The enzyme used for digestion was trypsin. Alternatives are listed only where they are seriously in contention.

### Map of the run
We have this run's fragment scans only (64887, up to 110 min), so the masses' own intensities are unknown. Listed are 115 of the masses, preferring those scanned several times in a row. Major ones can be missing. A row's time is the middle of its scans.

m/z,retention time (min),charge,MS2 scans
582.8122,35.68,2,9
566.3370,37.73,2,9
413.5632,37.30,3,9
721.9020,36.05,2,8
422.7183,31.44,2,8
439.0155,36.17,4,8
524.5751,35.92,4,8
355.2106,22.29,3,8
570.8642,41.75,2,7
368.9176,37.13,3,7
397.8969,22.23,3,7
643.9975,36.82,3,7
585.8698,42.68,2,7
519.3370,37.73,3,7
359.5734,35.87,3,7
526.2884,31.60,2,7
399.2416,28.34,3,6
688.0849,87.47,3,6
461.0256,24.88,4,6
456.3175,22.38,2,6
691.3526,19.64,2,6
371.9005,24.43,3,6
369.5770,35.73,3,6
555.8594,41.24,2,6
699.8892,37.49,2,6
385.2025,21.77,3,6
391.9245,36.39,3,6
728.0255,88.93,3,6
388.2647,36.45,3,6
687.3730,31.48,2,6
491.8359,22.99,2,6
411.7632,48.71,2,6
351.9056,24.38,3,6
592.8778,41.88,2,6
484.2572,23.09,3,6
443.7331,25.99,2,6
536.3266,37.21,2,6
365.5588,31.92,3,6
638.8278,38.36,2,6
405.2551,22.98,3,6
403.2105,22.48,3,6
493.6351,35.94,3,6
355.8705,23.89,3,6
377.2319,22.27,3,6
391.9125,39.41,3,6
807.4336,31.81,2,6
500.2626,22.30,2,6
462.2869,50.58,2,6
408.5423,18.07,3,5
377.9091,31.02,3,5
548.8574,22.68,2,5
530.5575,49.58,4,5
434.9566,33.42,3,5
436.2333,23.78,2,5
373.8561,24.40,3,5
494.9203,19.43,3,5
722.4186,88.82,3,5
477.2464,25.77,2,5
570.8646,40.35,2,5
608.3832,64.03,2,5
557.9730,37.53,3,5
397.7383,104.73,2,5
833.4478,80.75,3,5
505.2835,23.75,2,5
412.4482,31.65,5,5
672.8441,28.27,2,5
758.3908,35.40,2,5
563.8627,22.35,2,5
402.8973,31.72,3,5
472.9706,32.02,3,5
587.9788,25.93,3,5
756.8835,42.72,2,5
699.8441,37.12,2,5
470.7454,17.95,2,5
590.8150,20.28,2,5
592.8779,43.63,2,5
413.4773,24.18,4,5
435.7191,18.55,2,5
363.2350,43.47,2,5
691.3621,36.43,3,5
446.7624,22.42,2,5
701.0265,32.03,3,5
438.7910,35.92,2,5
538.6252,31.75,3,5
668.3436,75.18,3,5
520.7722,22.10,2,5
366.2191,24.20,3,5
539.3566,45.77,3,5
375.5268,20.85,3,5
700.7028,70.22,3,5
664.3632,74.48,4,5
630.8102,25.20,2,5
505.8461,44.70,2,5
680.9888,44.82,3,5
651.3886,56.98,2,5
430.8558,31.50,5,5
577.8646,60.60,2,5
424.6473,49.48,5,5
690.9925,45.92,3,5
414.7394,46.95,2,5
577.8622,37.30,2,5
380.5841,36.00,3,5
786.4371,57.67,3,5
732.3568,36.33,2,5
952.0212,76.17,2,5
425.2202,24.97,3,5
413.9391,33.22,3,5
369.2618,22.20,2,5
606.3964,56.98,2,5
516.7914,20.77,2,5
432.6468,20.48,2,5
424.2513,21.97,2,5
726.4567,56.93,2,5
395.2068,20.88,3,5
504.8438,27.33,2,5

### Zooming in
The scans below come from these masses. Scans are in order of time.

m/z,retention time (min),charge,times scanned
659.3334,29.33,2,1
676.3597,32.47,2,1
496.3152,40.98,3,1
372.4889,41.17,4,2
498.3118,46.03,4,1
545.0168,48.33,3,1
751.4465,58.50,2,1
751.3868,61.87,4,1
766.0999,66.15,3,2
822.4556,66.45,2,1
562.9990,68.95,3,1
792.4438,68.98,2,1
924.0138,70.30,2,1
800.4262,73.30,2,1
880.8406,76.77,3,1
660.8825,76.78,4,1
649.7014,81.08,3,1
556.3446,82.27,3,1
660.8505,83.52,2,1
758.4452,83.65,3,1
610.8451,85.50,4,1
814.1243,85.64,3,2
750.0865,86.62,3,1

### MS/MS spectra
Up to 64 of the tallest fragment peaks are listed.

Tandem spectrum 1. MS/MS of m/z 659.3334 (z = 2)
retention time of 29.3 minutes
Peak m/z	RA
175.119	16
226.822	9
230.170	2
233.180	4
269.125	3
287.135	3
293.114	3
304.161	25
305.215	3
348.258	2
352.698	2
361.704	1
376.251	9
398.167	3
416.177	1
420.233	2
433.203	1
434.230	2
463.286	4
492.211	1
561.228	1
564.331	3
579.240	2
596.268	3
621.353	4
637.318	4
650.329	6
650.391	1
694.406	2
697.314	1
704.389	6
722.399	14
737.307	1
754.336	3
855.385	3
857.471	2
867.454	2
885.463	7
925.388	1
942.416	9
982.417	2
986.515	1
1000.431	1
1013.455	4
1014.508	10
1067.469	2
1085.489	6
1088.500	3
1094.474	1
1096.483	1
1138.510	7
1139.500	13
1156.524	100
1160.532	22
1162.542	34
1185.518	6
Peak identities:
304.161 y2
175.119 y1
722.399 b5
1014.508 b7
942.416 y8
376.251 b1
885.463 b6
650.329 precursor-18^2
704.389 b5-18
621.353 b4
463.286 b2
754.336 y6
596.268 y4
855.385 y7
564.331 b3
305.215 cleaved tag
287.135 y2-17
348.258 a1
867.454 b6-18
857.471 a6
579.240 y4-17
694.406 a5
986.515 a7
433.203 y3
737.307 y6-17
416.177 y3-17
697.314 y5
925.388 y8-17
Leading candidate: (tmtpro)-ASTGTYEER
How sure: 0.99
Lower-ranked matches: none

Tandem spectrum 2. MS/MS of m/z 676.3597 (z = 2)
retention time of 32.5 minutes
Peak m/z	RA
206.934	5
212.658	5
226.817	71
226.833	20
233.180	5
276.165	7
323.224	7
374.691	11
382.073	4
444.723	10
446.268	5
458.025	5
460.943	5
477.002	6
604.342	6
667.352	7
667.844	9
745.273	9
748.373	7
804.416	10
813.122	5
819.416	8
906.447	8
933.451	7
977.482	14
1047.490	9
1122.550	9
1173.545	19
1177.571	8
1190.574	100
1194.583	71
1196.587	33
Peak identities:
977.482 b7
804.416 y8
667.844 precursor-17^2
819.416 b5
906.447 b6
748.373 b4
276.165 y2
667.352 precursor-18^2
933.451 y9
604.342 y6
446.268 y4
Leading candidate: (tmtpro)-NEEAASAVTR
How sure: 0.99
Lower-ranked matches: none

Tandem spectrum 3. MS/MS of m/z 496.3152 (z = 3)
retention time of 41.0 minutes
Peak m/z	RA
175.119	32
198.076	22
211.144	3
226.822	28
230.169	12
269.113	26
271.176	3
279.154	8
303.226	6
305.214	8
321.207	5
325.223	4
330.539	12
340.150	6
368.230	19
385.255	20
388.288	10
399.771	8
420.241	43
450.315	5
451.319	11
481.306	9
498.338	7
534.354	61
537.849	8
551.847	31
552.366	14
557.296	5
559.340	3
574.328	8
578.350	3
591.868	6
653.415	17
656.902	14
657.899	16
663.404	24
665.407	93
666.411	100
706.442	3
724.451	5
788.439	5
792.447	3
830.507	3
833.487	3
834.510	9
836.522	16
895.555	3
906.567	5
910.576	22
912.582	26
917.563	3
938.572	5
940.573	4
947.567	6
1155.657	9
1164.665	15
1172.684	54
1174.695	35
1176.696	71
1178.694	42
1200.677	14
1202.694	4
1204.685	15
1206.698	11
Peak identities:
534.354 y6^2
420.241 b1
175.119 y1
551.847 b4^2
385.255 y3
368.230 y3-17
305.214 cleaved tag
279.154 b2^2
498.338 y4
557.296 b2
271.176 y2-17
Leading candidate: (tmtpro)-DHK(tmtpro)LPIR
How sure: 0.95
Lower-ranked matches: none

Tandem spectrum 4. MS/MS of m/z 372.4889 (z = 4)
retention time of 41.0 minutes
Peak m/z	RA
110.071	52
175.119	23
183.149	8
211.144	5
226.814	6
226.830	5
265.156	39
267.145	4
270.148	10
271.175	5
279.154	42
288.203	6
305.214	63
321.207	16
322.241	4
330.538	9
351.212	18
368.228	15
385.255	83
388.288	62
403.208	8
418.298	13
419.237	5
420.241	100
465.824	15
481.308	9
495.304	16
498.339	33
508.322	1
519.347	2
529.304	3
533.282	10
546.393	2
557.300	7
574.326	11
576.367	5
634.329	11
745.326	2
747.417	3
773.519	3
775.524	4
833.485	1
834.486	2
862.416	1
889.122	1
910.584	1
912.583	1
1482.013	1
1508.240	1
Same neutral mass as scan 3, in a different charge state and at about the same time. Shared peaks include scan 3's b1, b2, b2^2, y1, y3 and y4.
Peak identities:
420.241 b1
385.255 y3
305.214 cleaved tag
110.071 H immonium
279.154 b2^2
498.339 y4
175.119 y1
495.304 b3^2
465.824 y5^2
270.148 b2-18^2
330.538 b3^3
481.308 y4-17
183.149 int. LP-28
557.300 b2
288.203 y2
271.175 y2-17
211.144 int. LP
529.304 a2
546.393 int. K(tmtpro)L
Leading candidate: (tmtpro)-DHK(tmtpro)LPIR
How sure: 0.99
Lower-ranked matches: none

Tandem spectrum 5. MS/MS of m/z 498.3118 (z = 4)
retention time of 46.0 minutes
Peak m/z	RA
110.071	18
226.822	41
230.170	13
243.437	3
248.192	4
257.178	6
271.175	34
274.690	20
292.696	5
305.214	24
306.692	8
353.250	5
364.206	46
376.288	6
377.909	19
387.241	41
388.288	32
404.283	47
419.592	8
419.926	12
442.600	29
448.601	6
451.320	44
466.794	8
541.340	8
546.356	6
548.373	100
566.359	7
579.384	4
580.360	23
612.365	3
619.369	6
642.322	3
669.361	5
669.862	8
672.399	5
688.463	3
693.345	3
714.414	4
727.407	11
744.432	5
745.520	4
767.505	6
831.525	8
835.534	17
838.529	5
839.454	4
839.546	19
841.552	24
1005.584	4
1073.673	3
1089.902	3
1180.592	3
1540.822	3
Peak identities:
548.373 y2
404.283 b1
364.206 b4^2
451.320 y1
387.241 b5^3
271.175 b2^2
305.214 cleaved tag
580.360 b5^2
274.690 y2^2
110.071 H immonium
419.926 b6^3 M+1
727.407 b4
541.340 b2
831.525 y5
306.692 b3^2
419.592 b6^3
448.601 b7^3
619.369 int. ADK(tmtpro)
376.288 a1
672.399 b7^2
Leading candidate: (tmtpro)-VHADK(tmtpro)PSVPK(tmtpro)
How sure: 0.99
Lower-ranked matches: none

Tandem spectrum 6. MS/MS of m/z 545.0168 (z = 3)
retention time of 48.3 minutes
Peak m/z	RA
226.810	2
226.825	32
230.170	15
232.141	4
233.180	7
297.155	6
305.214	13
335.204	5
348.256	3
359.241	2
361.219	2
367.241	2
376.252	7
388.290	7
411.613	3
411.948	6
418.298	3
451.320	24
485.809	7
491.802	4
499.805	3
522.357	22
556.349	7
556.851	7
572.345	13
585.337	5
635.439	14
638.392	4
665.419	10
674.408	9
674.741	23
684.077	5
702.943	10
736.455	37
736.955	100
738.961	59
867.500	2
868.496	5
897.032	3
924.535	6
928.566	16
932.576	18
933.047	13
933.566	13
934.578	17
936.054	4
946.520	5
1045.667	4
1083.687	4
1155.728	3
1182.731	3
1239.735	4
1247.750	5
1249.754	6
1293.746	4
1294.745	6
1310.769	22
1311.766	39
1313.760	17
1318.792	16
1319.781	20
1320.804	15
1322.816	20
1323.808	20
Peak identities:
451.320 y1
522.357 y2
635.439 y3
305.214 cleaved tag
572.345 b3-17
376.252 b1
556.851 b8^2 M+1
556.349 b8^2
335.204 b4-17^2
868.496 b6-17
1182.731 b9
499.805 b7^2
348.256 a1
Leading candidate: (tmtpro)-AGRPAQIIAK(tmtpro)
How sure: 0.40
Lower-ranked matches: anything else - 0.60

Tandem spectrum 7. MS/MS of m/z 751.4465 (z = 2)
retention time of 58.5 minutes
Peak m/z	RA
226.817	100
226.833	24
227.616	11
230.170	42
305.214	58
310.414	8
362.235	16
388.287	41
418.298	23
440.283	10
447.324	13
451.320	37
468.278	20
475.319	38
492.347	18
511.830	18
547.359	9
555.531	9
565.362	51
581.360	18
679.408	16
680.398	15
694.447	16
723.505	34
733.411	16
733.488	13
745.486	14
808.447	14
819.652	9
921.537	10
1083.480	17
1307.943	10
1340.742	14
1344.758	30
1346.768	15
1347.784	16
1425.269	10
Peak identities:
305.214 cleaved tag
565.362 y2
451.320 y1
468.278 b1
581.360 b2
679.408 y3
694.447 b3
808.447 y4
440.283 a1
921.537 y5
Leading candidate: (tmtpro)-YLIENNK(tmtpro)
How sure: 0.99
Lower-ranked matches: none

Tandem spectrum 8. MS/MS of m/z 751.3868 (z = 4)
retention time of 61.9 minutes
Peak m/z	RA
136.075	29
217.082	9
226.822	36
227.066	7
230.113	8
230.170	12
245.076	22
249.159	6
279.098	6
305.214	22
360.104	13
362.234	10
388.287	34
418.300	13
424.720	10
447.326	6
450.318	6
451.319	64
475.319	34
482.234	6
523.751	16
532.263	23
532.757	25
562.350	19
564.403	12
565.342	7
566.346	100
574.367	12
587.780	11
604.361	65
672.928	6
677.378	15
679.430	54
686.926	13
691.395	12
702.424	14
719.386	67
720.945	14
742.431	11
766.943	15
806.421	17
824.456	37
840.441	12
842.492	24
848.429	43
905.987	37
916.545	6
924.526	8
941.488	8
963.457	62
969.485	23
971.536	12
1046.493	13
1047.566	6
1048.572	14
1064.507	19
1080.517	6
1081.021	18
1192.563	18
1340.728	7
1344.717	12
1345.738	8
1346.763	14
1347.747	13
Peak identities:
566.346 y2
719.386 b4
604.361 b3
451.319 y1
963.457 b6
679.430 y3
848.429 b5
824.456 y8^2
905.987 y9^2
475.319 b2
136.075 Y immonium
842.492 y4
245.076 int. ED
305.214 cleaved tag
1064.507 b7
562.350 int. EK(tmtpro)
1081.021 b13^2
1192.563 b8
806.421 int. DEK(tmtpro)E
677.378 int. DEK(tmtpro)
766.943 y7^2
702.424 y6^2
360.104 int. DED
1046.493 b7-18
691.395 a4
971.536 y5
840.441 int. YDEK(tmtpro)
362.234 b1
217.082 int. DT
230.113 int. TQ
227.066 int. ED-18
279.098 int. YD
447.326 a2
Leading candidate: (tmtpro)-GLEDEDTQYDEK(tmtpro)EYIDK(tmtpro)
How sure: 0.99
Lower-ranked matches: none

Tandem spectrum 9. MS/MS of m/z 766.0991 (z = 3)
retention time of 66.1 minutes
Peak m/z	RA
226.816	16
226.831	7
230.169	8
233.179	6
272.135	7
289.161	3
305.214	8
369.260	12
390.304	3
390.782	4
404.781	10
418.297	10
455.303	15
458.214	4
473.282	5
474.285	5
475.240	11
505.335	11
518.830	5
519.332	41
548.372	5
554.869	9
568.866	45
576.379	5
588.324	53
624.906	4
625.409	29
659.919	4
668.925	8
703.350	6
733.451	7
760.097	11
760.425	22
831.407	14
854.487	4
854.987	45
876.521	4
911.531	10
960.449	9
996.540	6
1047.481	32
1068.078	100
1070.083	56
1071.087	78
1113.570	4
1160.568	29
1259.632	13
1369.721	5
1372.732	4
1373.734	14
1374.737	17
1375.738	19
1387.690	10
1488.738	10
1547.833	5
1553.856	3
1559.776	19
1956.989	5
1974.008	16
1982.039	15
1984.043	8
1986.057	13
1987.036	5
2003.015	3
Peak identities:
588.324 y4
568.866 b5^2
854.987 b10^2
519.332 b4^2
1047.481 y8
625.409 b6^2
1160.568 y9
760.425 precursor-17^3
1559.776 y13
455.303 b3^2
831.407 y6
1259.632 y10
369.260 b1^2
475.240 y3
760.097 precursor-18^3
1387.690 y11
404.781 b2^2
911.531 b11^2
1488.738 y12
960.449 y7
305.214 cleaved tag
668.925 b7^2
733.451 b8^2
272.135 y2-17
703.350 y5
458.214 y3-17
659.919 b7-18^2
289.161 y2
Leading candidate: (tmtpro)-K(tmtpro)ATQVLSEQDIWNR
How sure: 0.99
Lower-ranked matches: none

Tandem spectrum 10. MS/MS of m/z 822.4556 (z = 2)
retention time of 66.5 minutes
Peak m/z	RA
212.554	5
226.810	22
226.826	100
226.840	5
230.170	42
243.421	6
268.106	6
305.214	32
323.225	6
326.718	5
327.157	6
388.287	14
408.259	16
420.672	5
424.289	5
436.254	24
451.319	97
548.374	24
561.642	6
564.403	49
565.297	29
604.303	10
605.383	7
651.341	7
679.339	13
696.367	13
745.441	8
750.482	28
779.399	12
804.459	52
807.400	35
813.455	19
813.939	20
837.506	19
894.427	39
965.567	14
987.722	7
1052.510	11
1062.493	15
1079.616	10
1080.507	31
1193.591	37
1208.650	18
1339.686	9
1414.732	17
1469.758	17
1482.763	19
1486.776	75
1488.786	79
Peak identities:
451.319 y1
564.403 y2
894.427 b5
1193.591 b7
807.400 b4
305.214 cleaved tag
1080.507 b6
565.297 b2
750.482 y3
436.254 b1
813.939 precursor-17^2
837.506 y4
813.455 precursor-18^2
1208.650 y7
408.259 a1
1062.493 b6-18
965.567 y5
679.339 b3
779.399 a4
1052.510 a6
1079.616 y6
651.341 a3
Leading candidate: (tmtpro)-MENQSWLK(tmtpro)
How sure: 0.99
Lower-ranked matches: none

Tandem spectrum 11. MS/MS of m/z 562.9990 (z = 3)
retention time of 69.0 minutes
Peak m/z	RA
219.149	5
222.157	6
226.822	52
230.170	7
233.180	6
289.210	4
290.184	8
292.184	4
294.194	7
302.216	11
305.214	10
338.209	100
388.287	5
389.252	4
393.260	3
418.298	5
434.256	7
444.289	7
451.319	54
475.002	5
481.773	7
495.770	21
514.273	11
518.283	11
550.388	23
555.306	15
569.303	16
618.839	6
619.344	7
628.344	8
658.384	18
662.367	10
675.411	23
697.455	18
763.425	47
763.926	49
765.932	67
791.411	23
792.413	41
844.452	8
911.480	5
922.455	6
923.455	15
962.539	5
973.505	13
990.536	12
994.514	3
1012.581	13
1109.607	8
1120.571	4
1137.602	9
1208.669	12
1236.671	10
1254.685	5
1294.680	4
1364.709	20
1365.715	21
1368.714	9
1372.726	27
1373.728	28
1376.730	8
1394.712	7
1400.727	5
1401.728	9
Peak identities:
338.209 b3^2
451.319 y1
550.388 y2
675.411 b3
495.770 b5^2
697.455 y3
658.384 b3-17
569.303 b6^2
555.306 y6-18^2
1012.581 y5
973.505 b5-17
990.536 b5
1208.669 y7-18
1236.671 b7
305.214 cleaved tag
1137.602 b6
1109.607 a6
619.344 b7^2 M+1
618.839 b7^2
962.539 a5
1120.571 b6-17
Leading candidate: (tmtpro)-RVDWEFVK(tmtpro)
How sure: 0.98
Lower-ranked matches: none

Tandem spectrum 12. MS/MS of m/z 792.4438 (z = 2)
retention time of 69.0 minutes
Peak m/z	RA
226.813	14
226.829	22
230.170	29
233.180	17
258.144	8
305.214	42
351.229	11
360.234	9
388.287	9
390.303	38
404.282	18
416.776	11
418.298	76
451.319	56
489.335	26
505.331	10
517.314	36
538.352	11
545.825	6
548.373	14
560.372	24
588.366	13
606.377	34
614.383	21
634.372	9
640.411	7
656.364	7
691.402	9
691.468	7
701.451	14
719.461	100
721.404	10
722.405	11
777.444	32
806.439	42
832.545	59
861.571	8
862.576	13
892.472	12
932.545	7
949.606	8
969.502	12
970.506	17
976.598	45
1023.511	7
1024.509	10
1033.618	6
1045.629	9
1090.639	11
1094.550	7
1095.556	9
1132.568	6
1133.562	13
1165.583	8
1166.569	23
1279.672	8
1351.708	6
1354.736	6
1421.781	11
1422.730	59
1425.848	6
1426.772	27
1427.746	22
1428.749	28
Peak identities:
418.298 b1
451.319 y1
305.214 cleaved tag
806.439 b5
390.303 a1
777.444 y3
489.335 b2
560.372 b3
614.383 y2
970.506 b6 M+1
1133.562 b7 M+1
969.502 b6
892.472 y4
1024.509 y5 M+1
1095.556 y6 M+1
1165.583 y7
1023.511 y5
1094.550 y6
1132.568 b7
Leading candidate: (tmtpro)-IAAMDYYK(tmtpro) as its M+1 isotope
How sure: 0.99
Lower-ranked matches: none

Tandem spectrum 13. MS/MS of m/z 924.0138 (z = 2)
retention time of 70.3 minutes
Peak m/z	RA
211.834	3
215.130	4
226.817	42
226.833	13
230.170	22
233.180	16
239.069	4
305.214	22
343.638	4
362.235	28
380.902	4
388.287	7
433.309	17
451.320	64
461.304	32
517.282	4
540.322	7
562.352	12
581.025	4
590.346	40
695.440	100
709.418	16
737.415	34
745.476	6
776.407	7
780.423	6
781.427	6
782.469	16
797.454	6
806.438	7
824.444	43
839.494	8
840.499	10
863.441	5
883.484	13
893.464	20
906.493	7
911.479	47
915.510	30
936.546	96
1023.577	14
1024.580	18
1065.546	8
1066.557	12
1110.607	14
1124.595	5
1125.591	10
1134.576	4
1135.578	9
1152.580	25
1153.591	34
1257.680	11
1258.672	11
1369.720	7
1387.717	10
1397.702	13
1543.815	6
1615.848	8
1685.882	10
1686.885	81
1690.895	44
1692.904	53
Peak identities:
695.440 y3
936.546 y6
451.320 y1
911.479 b6
824.444 b5
590.346 b3
737.415 b4
1153.591 b9 M+1
461.304 b2
362.235 b1
1152.580 b9
305.214 cleaved tag
893.464 b6-18
433.309 a2
709.418 a4
782.469 y4
1110.607 y8
1023.577 y7
883.484 a6
562.352 a3
1258.672 y9 M+1
1257.680 y9
1065.546 b8
839.494 y5
806.438 b5-18
1124.595 a9
1134.576 b9-18
Leading candidate: (tmtpro)-GVEFSSPGSPFK(tmtpro)
How sure: 0.99
Lower-ranked matches: none

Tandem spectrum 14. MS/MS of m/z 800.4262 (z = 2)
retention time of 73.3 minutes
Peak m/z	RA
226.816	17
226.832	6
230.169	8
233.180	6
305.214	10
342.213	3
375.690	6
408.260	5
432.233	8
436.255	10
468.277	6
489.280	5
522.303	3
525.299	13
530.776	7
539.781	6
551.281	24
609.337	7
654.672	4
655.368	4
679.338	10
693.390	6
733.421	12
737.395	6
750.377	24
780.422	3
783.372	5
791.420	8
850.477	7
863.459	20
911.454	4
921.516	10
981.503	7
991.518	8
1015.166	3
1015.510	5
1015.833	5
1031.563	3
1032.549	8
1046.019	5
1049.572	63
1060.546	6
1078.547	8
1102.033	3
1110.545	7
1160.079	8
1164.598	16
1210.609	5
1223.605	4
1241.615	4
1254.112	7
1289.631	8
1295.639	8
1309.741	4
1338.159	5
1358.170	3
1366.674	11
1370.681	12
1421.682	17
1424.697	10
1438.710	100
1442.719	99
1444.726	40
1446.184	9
Peak identities:
1049.572 y9
551.281 b2
750.377 b4
863.459 b5
1164.598 y10
305.214 cleaved tag
679.338 b3
921.516 y8
436.255 b1
991.518 b6
1032.549 y9-17
791.420 precursor-18^2
1078.547 b7
850.477 y7
609.337 y5
1060.546 b7-18
737.395 y6
408.260 a1
1223.605 b8-18
1241.615 b8
522.303 y4
1031.563 y9-18
342.213 y3-17
Leading candidate: (tmtpro)-MDQALQSYLAR
How sure: 0.99
Lower-ranked matches: none

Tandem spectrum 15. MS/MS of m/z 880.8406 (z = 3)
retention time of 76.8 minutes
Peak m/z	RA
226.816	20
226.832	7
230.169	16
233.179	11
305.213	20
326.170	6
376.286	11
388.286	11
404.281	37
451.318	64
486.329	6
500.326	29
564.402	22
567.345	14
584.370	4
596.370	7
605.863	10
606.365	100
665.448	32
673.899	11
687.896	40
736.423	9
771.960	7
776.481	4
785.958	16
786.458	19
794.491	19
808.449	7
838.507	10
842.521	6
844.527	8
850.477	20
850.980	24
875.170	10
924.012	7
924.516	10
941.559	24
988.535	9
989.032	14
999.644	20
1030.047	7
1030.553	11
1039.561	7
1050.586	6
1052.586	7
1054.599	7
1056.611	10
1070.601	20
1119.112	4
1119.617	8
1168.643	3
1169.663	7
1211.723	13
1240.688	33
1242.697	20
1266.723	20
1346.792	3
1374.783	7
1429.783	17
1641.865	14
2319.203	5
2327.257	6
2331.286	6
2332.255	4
Peak identities:
606.365 b5^2
451.318 y1
687.896 b6^2
404.281 b1
665.448 y3
500.326 b3^2
850.980 b9^2 M+1
941.559 y5
564.402 y2
999.644 b3
850.477 b9^2
1266.723 y8
305.213 cleaved tag
1070.601 y6
794.491 y4
786.458 b8^2 M+1
1429.783 y9
785.958 b8^2
567.345 b2
989.032 b11^2 M+1
1641.865 y11
1211.723 b5
376.286 a1
1030.553 b12-18^2 M+1
875.170 precursor-17^3
924.516 b10^2 M+1
988.535 b11^2
736.423 b7^2
1119.617 y13^2 M+1
1030.047 b12-18^2
596.370 int. YK(tmtpro)
808.449 int. YK(tmtpro)PD
1374.783 b6
924.012 b10^2
1052.586 y6-18
1169.663 y7
326.170 int. PVE
1119.112 y13^2
776.481 y4-18
1346.792 a6
Leading candidate: (tmtpro)-VYK(tmtpro)PDYPVEFETIK(tmtpro)
How sure: 0.99
Lower-ranked matches: none

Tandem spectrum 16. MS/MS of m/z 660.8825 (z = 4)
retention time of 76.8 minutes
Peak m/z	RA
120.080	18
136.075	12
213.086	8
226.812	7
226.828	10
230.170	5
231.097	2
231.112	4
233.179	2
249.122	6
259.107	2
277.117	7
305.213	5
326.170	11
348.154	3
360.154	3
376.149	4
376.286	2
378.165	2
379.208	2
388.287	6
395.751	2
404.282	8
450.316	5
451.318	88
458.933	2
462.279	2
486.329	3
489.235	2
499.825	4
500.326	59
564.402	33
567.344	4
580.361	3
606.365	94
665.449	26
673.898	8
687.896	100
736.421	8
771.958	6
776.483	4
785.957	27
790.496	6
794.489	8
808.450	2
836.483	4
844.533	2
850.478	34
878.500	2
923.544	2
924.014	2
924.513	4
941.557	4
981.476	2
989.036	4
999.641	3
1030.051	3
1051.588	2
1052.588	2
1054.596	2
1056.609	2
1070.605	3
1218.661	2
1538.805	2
Same neutral mass as scan 15, at another charge and at about the same time. The peaks in common include that scan's b9^2, b10^2, y1, y2, y3, y4, y5 and y6.
Peak identities:
687.896 b6^2
606.365 b5^2
451.318 y1
500.326 b3^2
850.478 b9^2
564.402 y2
785.957 b8^2
665.449 y3
120.080 F immonium
136.075 Y immonium
326.170 int. PVE
404.282 b1
213.086 int. PD
794.489 y4
736.421 b7^2
277.117 int. EF
249.122 int. EF-28
305.213 cleaved tag
776.483 y4-18
941.557 y5
924.513 b10^2 M+1
376.149 int. PDY
567.344 b2
360.154 int. FET-18
999.641 b3
1070.605 y6
1030.051 b12-18^2
923.544 y5-18
259.107 int. EF-18
376.286 a1
378.165 int. FET
924.014 b10^2
462.279 y5-18^2
231.097 int. ET
1052.588 y6-18
489.235 int. YPVE
808.450 int. YK(tmtpro)PD
Leading candidate: (tmtpro)-VYK(tmtpro)PDYPVEFETIK(tmtpro)
How sure: 0.99
Lower-ranked matches: none

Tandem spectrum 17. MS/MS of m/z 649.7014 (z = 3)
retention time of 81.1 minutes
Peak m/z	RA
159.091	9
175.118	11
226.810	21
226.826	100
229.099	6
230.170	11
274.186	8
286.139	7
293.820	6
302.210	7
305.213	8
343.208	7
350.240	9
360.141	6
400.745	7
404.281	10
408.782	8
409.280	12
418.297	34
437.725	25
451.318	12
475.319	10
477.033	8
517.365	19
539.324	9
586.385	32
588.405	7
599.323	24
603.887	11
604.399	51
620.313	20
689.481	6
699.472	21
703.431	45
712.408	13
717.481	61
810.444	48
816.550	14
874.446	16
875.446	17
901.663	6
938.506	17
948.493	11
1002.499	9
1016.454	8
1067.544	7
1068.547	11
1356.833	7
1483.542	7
Peak identities:
717.481 b4
604.399 b3
810.444 y7-64
418.297 b1
586.385 b3-18
437.725 y7^2
699.472 b4-18
517.365 b2
875.446 y7 M+1
938.506 y9-64
874.446 y7
816.550 b5
175.118 y1
1002.499 y9
274.186 y2
305.213 cleaved tag
286.139 int. VEG
1067.544 y10-64
689.481 a4
Leading candidate: (tmtpro)-LVSIVEGAPM(ox)NIEVR
How sure: 0.50
Lower-ranked matches: (tmtpro)-LVSLVEGAPM(ox)NIEVR - 0.50
Leucine and isoleucine cannot be told apart here.

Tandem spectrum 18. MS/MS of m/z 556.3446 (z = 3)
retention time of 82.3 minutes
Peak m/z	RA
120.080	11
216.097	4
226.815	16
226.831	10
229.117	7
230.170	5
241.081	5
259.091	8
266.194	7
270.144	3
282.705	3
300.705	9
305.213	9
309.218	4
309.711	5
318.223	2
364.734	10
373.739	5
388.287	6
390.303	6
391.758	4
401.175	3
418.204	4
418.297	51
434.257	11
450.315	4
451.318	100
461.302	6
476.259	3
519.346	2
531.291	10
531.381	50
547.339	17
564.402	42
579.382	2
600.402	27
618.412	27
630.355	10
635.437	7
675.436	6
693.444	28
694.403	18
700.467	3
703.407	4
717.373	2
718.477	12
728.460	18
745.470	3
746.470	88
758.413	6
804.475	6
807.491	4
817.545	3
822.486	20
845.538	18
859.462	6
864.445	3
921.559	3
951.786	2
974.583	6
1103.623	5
Peak identities:
451.318 y1
746.470 b4
418.297 b1
531.381 b2
564.402 y2
693.444 y3
600.402 b3-18
618.412 b3
822.486 y4
845.538 b5
728.460 b4-18
718.477 a4
305.213 cleaved tag
259.091 int. EE
229.117 int. VE
974.583 b6
675.436 y3-18
804.475 y4-18
390.303 a1
241.081 int. EE-18
1103.623 b7
216.097 int. SQ
921.559 y5
282.705 y2^2
817.545 a5
Leading candidate: (tmtpro)-LLSQVEELK(tmtpro)
How sure: 0.99
Lower-ranked matches: none

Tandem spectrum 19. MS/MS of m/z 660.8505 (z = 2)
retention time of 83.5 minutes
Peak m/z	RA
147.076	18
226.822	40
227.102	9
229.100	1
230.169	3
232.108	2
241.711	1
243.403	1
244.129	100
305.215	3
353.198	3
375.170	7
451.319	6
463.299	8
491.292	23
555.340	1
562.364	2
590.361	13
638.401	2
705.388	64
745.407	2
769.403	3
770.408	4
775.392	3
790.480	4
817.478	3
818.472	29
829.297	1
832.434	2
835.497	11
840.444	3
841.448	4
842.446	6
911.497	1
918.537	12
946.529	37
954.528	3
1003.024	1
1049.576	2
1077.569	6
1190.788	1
Peak identities:
244.129 y2
705.388 b3
946.529 b5
818.472 b4
491.292 b1
147.076 y1
590.361 b2
918.537 a5
227.102 y2-17
463.299 a1
375.170 y3
1077.569 b6
790.480 a4
305.215 cleaved tag
1049.576 a6
562.364 a2
229.100 int. MP
Leading candidate: (tmtpro)-WVDLQMPQ
How sure: 0.99
Lower-ranked matches: none

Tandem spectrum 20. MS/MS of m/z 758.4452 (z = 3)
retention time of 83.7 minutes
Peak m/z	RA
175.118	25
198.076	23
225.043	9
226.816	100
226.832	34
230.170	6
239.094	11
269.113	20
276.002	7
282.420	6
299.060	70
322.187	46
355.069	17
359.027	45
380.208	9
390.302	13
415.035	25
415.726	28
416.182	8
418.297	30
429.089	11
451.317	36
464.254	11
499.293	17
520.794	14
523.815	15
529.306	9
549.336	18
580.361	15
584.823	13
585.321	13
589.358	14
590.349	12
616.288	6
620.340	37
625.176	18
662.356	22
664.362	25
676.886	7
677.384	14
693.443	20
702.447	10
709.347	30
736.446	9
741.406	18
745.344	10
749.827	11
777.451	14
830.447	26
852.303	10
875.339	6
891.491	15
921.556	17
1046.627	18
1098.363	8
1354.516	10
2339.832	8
Peak identities:
620.340 b9^2
451.317 y1
415.726 b5^2
830.447 b5
662.356 b3
693.443 y3
741.406 b11^2
499.293 b2
921.556 y5
580.361 y2
520.794 b7^2
585.321 b8^2 M+1
584.823 b8^2
464.254 b6^2
380.208 b4^2
676.886 b10^2
Leading candidate: (tmtpro)-GHYPAPLQALEVIQ(deam)K(tmtpro)
How sure: 0.99
Lower-ranked matches: none

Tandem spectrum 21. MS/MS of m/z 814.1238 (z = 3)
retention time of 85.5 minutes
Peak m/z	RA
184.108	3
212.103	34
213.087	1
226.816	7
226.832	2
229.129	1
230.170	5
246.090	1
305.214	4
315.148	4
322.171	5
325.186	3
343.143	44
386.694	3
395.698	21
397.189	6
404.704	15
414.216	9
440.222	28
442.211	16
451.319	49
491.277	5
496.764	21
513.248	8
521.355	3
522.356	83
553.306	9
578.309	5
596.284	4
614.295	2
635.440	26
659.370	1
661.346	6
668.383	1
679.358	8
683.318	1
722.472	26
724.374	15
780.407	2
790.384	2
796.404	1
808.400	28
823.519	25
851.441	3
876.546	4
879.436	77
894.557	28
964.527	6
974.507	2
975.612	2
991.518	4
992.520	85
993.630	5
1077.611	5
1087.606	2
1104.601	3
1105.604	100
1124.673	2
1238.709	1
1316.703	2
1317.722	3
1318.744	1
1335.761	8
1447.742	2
Peak identities:
1105.604 b8
992.520 b7
522.356 y2
879.436 b6
451.319 y1
343.143 int. PNM
212.103 int. PN
894.557 y6
808.400 b5
722.472 y4
635.440 y3
823.519 y5
442.211 int. PNMV
679.358 b4
1335.761 y10
513.248 int. PNMVA
661.346 b4-18
964.527 a7
993.630 y7
578.309 b3
1077.611 a8
491.277 b2
876.546 y6-18
305.214 cleaved tag
325.186 int. LPN
851.441 a6
184.108 int. PN-28
1124.673 y8
614.295 int. PNMVAT
1316.703 b10
780.407 a5
974.507 b7-18
790.384 b5-18
975.612 y7-18
1447.742 b11
1318.744 y10-17
668.383 y10^2
1238.709 y9
246.090 int. NM
Leading candidate: (tmtpro)-GESTEALLPNMVATSLAK(tmtpro)
How sure: 0.99
Lower-ranked matches: none

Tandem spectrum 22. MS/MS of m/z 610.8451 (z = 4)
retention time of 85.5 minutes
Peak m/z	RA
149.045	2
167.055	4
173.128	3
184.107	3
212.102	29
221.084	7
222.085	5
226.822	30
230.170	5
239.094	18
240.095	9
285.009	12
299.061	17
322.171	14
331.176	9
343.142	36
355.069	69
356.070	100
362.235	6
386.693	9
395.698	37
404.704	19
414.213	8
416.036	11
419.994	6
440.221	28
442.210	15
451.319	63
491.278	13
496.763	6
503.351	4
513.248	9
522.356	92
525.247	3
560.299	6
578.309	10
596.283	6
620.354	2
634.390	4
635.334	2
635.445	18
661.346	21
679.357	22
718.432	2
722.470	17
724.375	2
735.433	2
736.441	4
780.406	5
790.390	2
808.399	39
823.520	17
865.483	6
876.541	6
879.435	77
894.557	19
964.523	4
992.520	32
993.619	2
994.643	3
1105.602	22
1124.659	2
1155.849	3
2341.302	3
Same neutral mass as scan 21, at another charge and at about the same time. The peaks in common include scan 21's y1, y2, y3, y4, y5, y6, y7 and y8.
Peak identities:
522.356 y2
879.435 b6
451.319 y1
808.399 b5
343.142 int. PNM
992.520 b7
212.102 int. PN
1105.602 b8
679.357 b4
661.346 b4-18
894.557 y6
635.445 y3
722.470 y4
823.520 y5
442.210 int. PNMV
491.278 b2
578.309 b3
513.248 int. PNMVA
560.299 b3-18
362.235 b1
876.541 y6-18
780.406 a5
964.523 a7
184.107 int. PN-28
790.390 b5-18
993.619 y7
1124.659 y8
Leading candidate: (tmtpro)-GESTEALLPNMVATSLAK(tmtpro)
How sure: 0.99
Lower-ranked matches: none

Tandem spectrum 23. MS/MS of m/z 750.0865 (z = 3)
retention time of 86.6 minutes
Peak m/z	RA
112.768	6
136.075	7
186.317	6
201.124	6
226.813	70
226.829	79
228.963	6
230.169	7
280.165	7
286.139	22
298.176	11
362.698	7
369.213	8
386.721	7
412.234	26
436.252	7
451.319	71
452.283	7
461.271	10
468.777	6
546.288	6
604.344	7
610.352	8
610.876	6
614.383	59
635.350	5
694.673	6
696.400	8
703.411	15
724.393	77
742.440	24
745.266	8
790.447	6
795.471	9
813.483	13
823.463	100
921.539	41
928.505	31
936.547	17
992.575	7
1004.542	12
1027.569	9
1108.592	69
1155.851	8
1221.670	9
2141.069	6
Peak identities:
823.463 b5
724.393 b4
451.319 y1
1108.592 b8
614.383 y2
928.505 y5
742.440 y3
286.139 int. IGD
936.547 b6
813.483 y4
1221.670 b9
795.471 y4-18
1027.569 y6
610.352 b3
696.400 a4
452.283 b1
136.075 Y immonium
Leading candidate: (tmtpro)-FTGNVIGDIVDAQYK(tmtpro)
How sure: 0.99
Lower-ranked matches: none

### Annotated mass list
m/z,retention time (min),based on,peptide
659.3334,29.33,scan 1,(tmtpro)-ASTGTYEER
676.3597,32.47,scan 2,(tmtpro)-NEEAASAVTR
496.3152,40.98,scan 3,(tmtpro)-DHK(tmtpro)LPIR
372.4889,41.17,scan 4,(tmtpro)-DHK(tmtpro)LPIR
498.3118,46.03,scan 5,(tmtpro)-VHADK(tmtpro)PSVPK(tmtpro)
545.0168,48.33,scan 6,(tmtpro)-AGRPAQIIAK(tmtpro) (only a guess)
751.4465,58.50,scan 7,(tmtpro)-YLIENNK(tmtpro)
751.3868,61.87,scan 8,(tmtpro)-GLEDEDTQYDEK(tmtpro)EYIDK(tmtpro)
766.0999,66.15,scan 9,(tmtpro)-K(tmtpro)ATQVLSEQDIWNR
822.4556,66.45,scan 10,(tmtpro)-MENQSWLK(tmtpro)
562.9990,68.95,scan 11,(tmtpro)-RVDWEFVK(tmtpro)
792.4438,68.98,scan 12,(tmtpro)-IAAMDYYK(tmtpro) as its M+1 isotope
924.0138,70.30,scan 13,(tmtpro)-GVEFSSPGSPFK(tmtpro)
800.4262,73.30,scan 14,(tmtpro)-MDQALQSYLAR
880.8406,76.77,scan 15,(tmtpro)-VYK(tmtpro)PDYPVEFETIK(tmtpro)
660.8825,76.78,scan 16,(tmtpro)-VYK(tmtpro)PDYPVEFETIK(tmtpro)
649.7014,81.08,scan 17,(tmtpro)-LVSIVEGAPM(ox)NIEVR (I or L uncertain)
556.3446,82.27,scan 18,(tmtpro)-LLSQVEELK(tmtpro)
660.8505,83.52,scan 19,(tmtpro)-WVDLQMPQ
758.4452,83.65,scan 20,(tmtpro)-GHYPAPLQALEVIQ(deam)K(tmtpro)
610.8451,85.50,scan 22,(tmtpro)-GESTEALLPNMVATSLAK(tmtpro)
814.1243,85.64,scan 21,(tmtpro)-GESTEALLPNMVATSLAK(tmtpro)
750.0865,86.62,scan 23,(tmtpro)-FTGNVIGDIVDAQYK(tmtpro)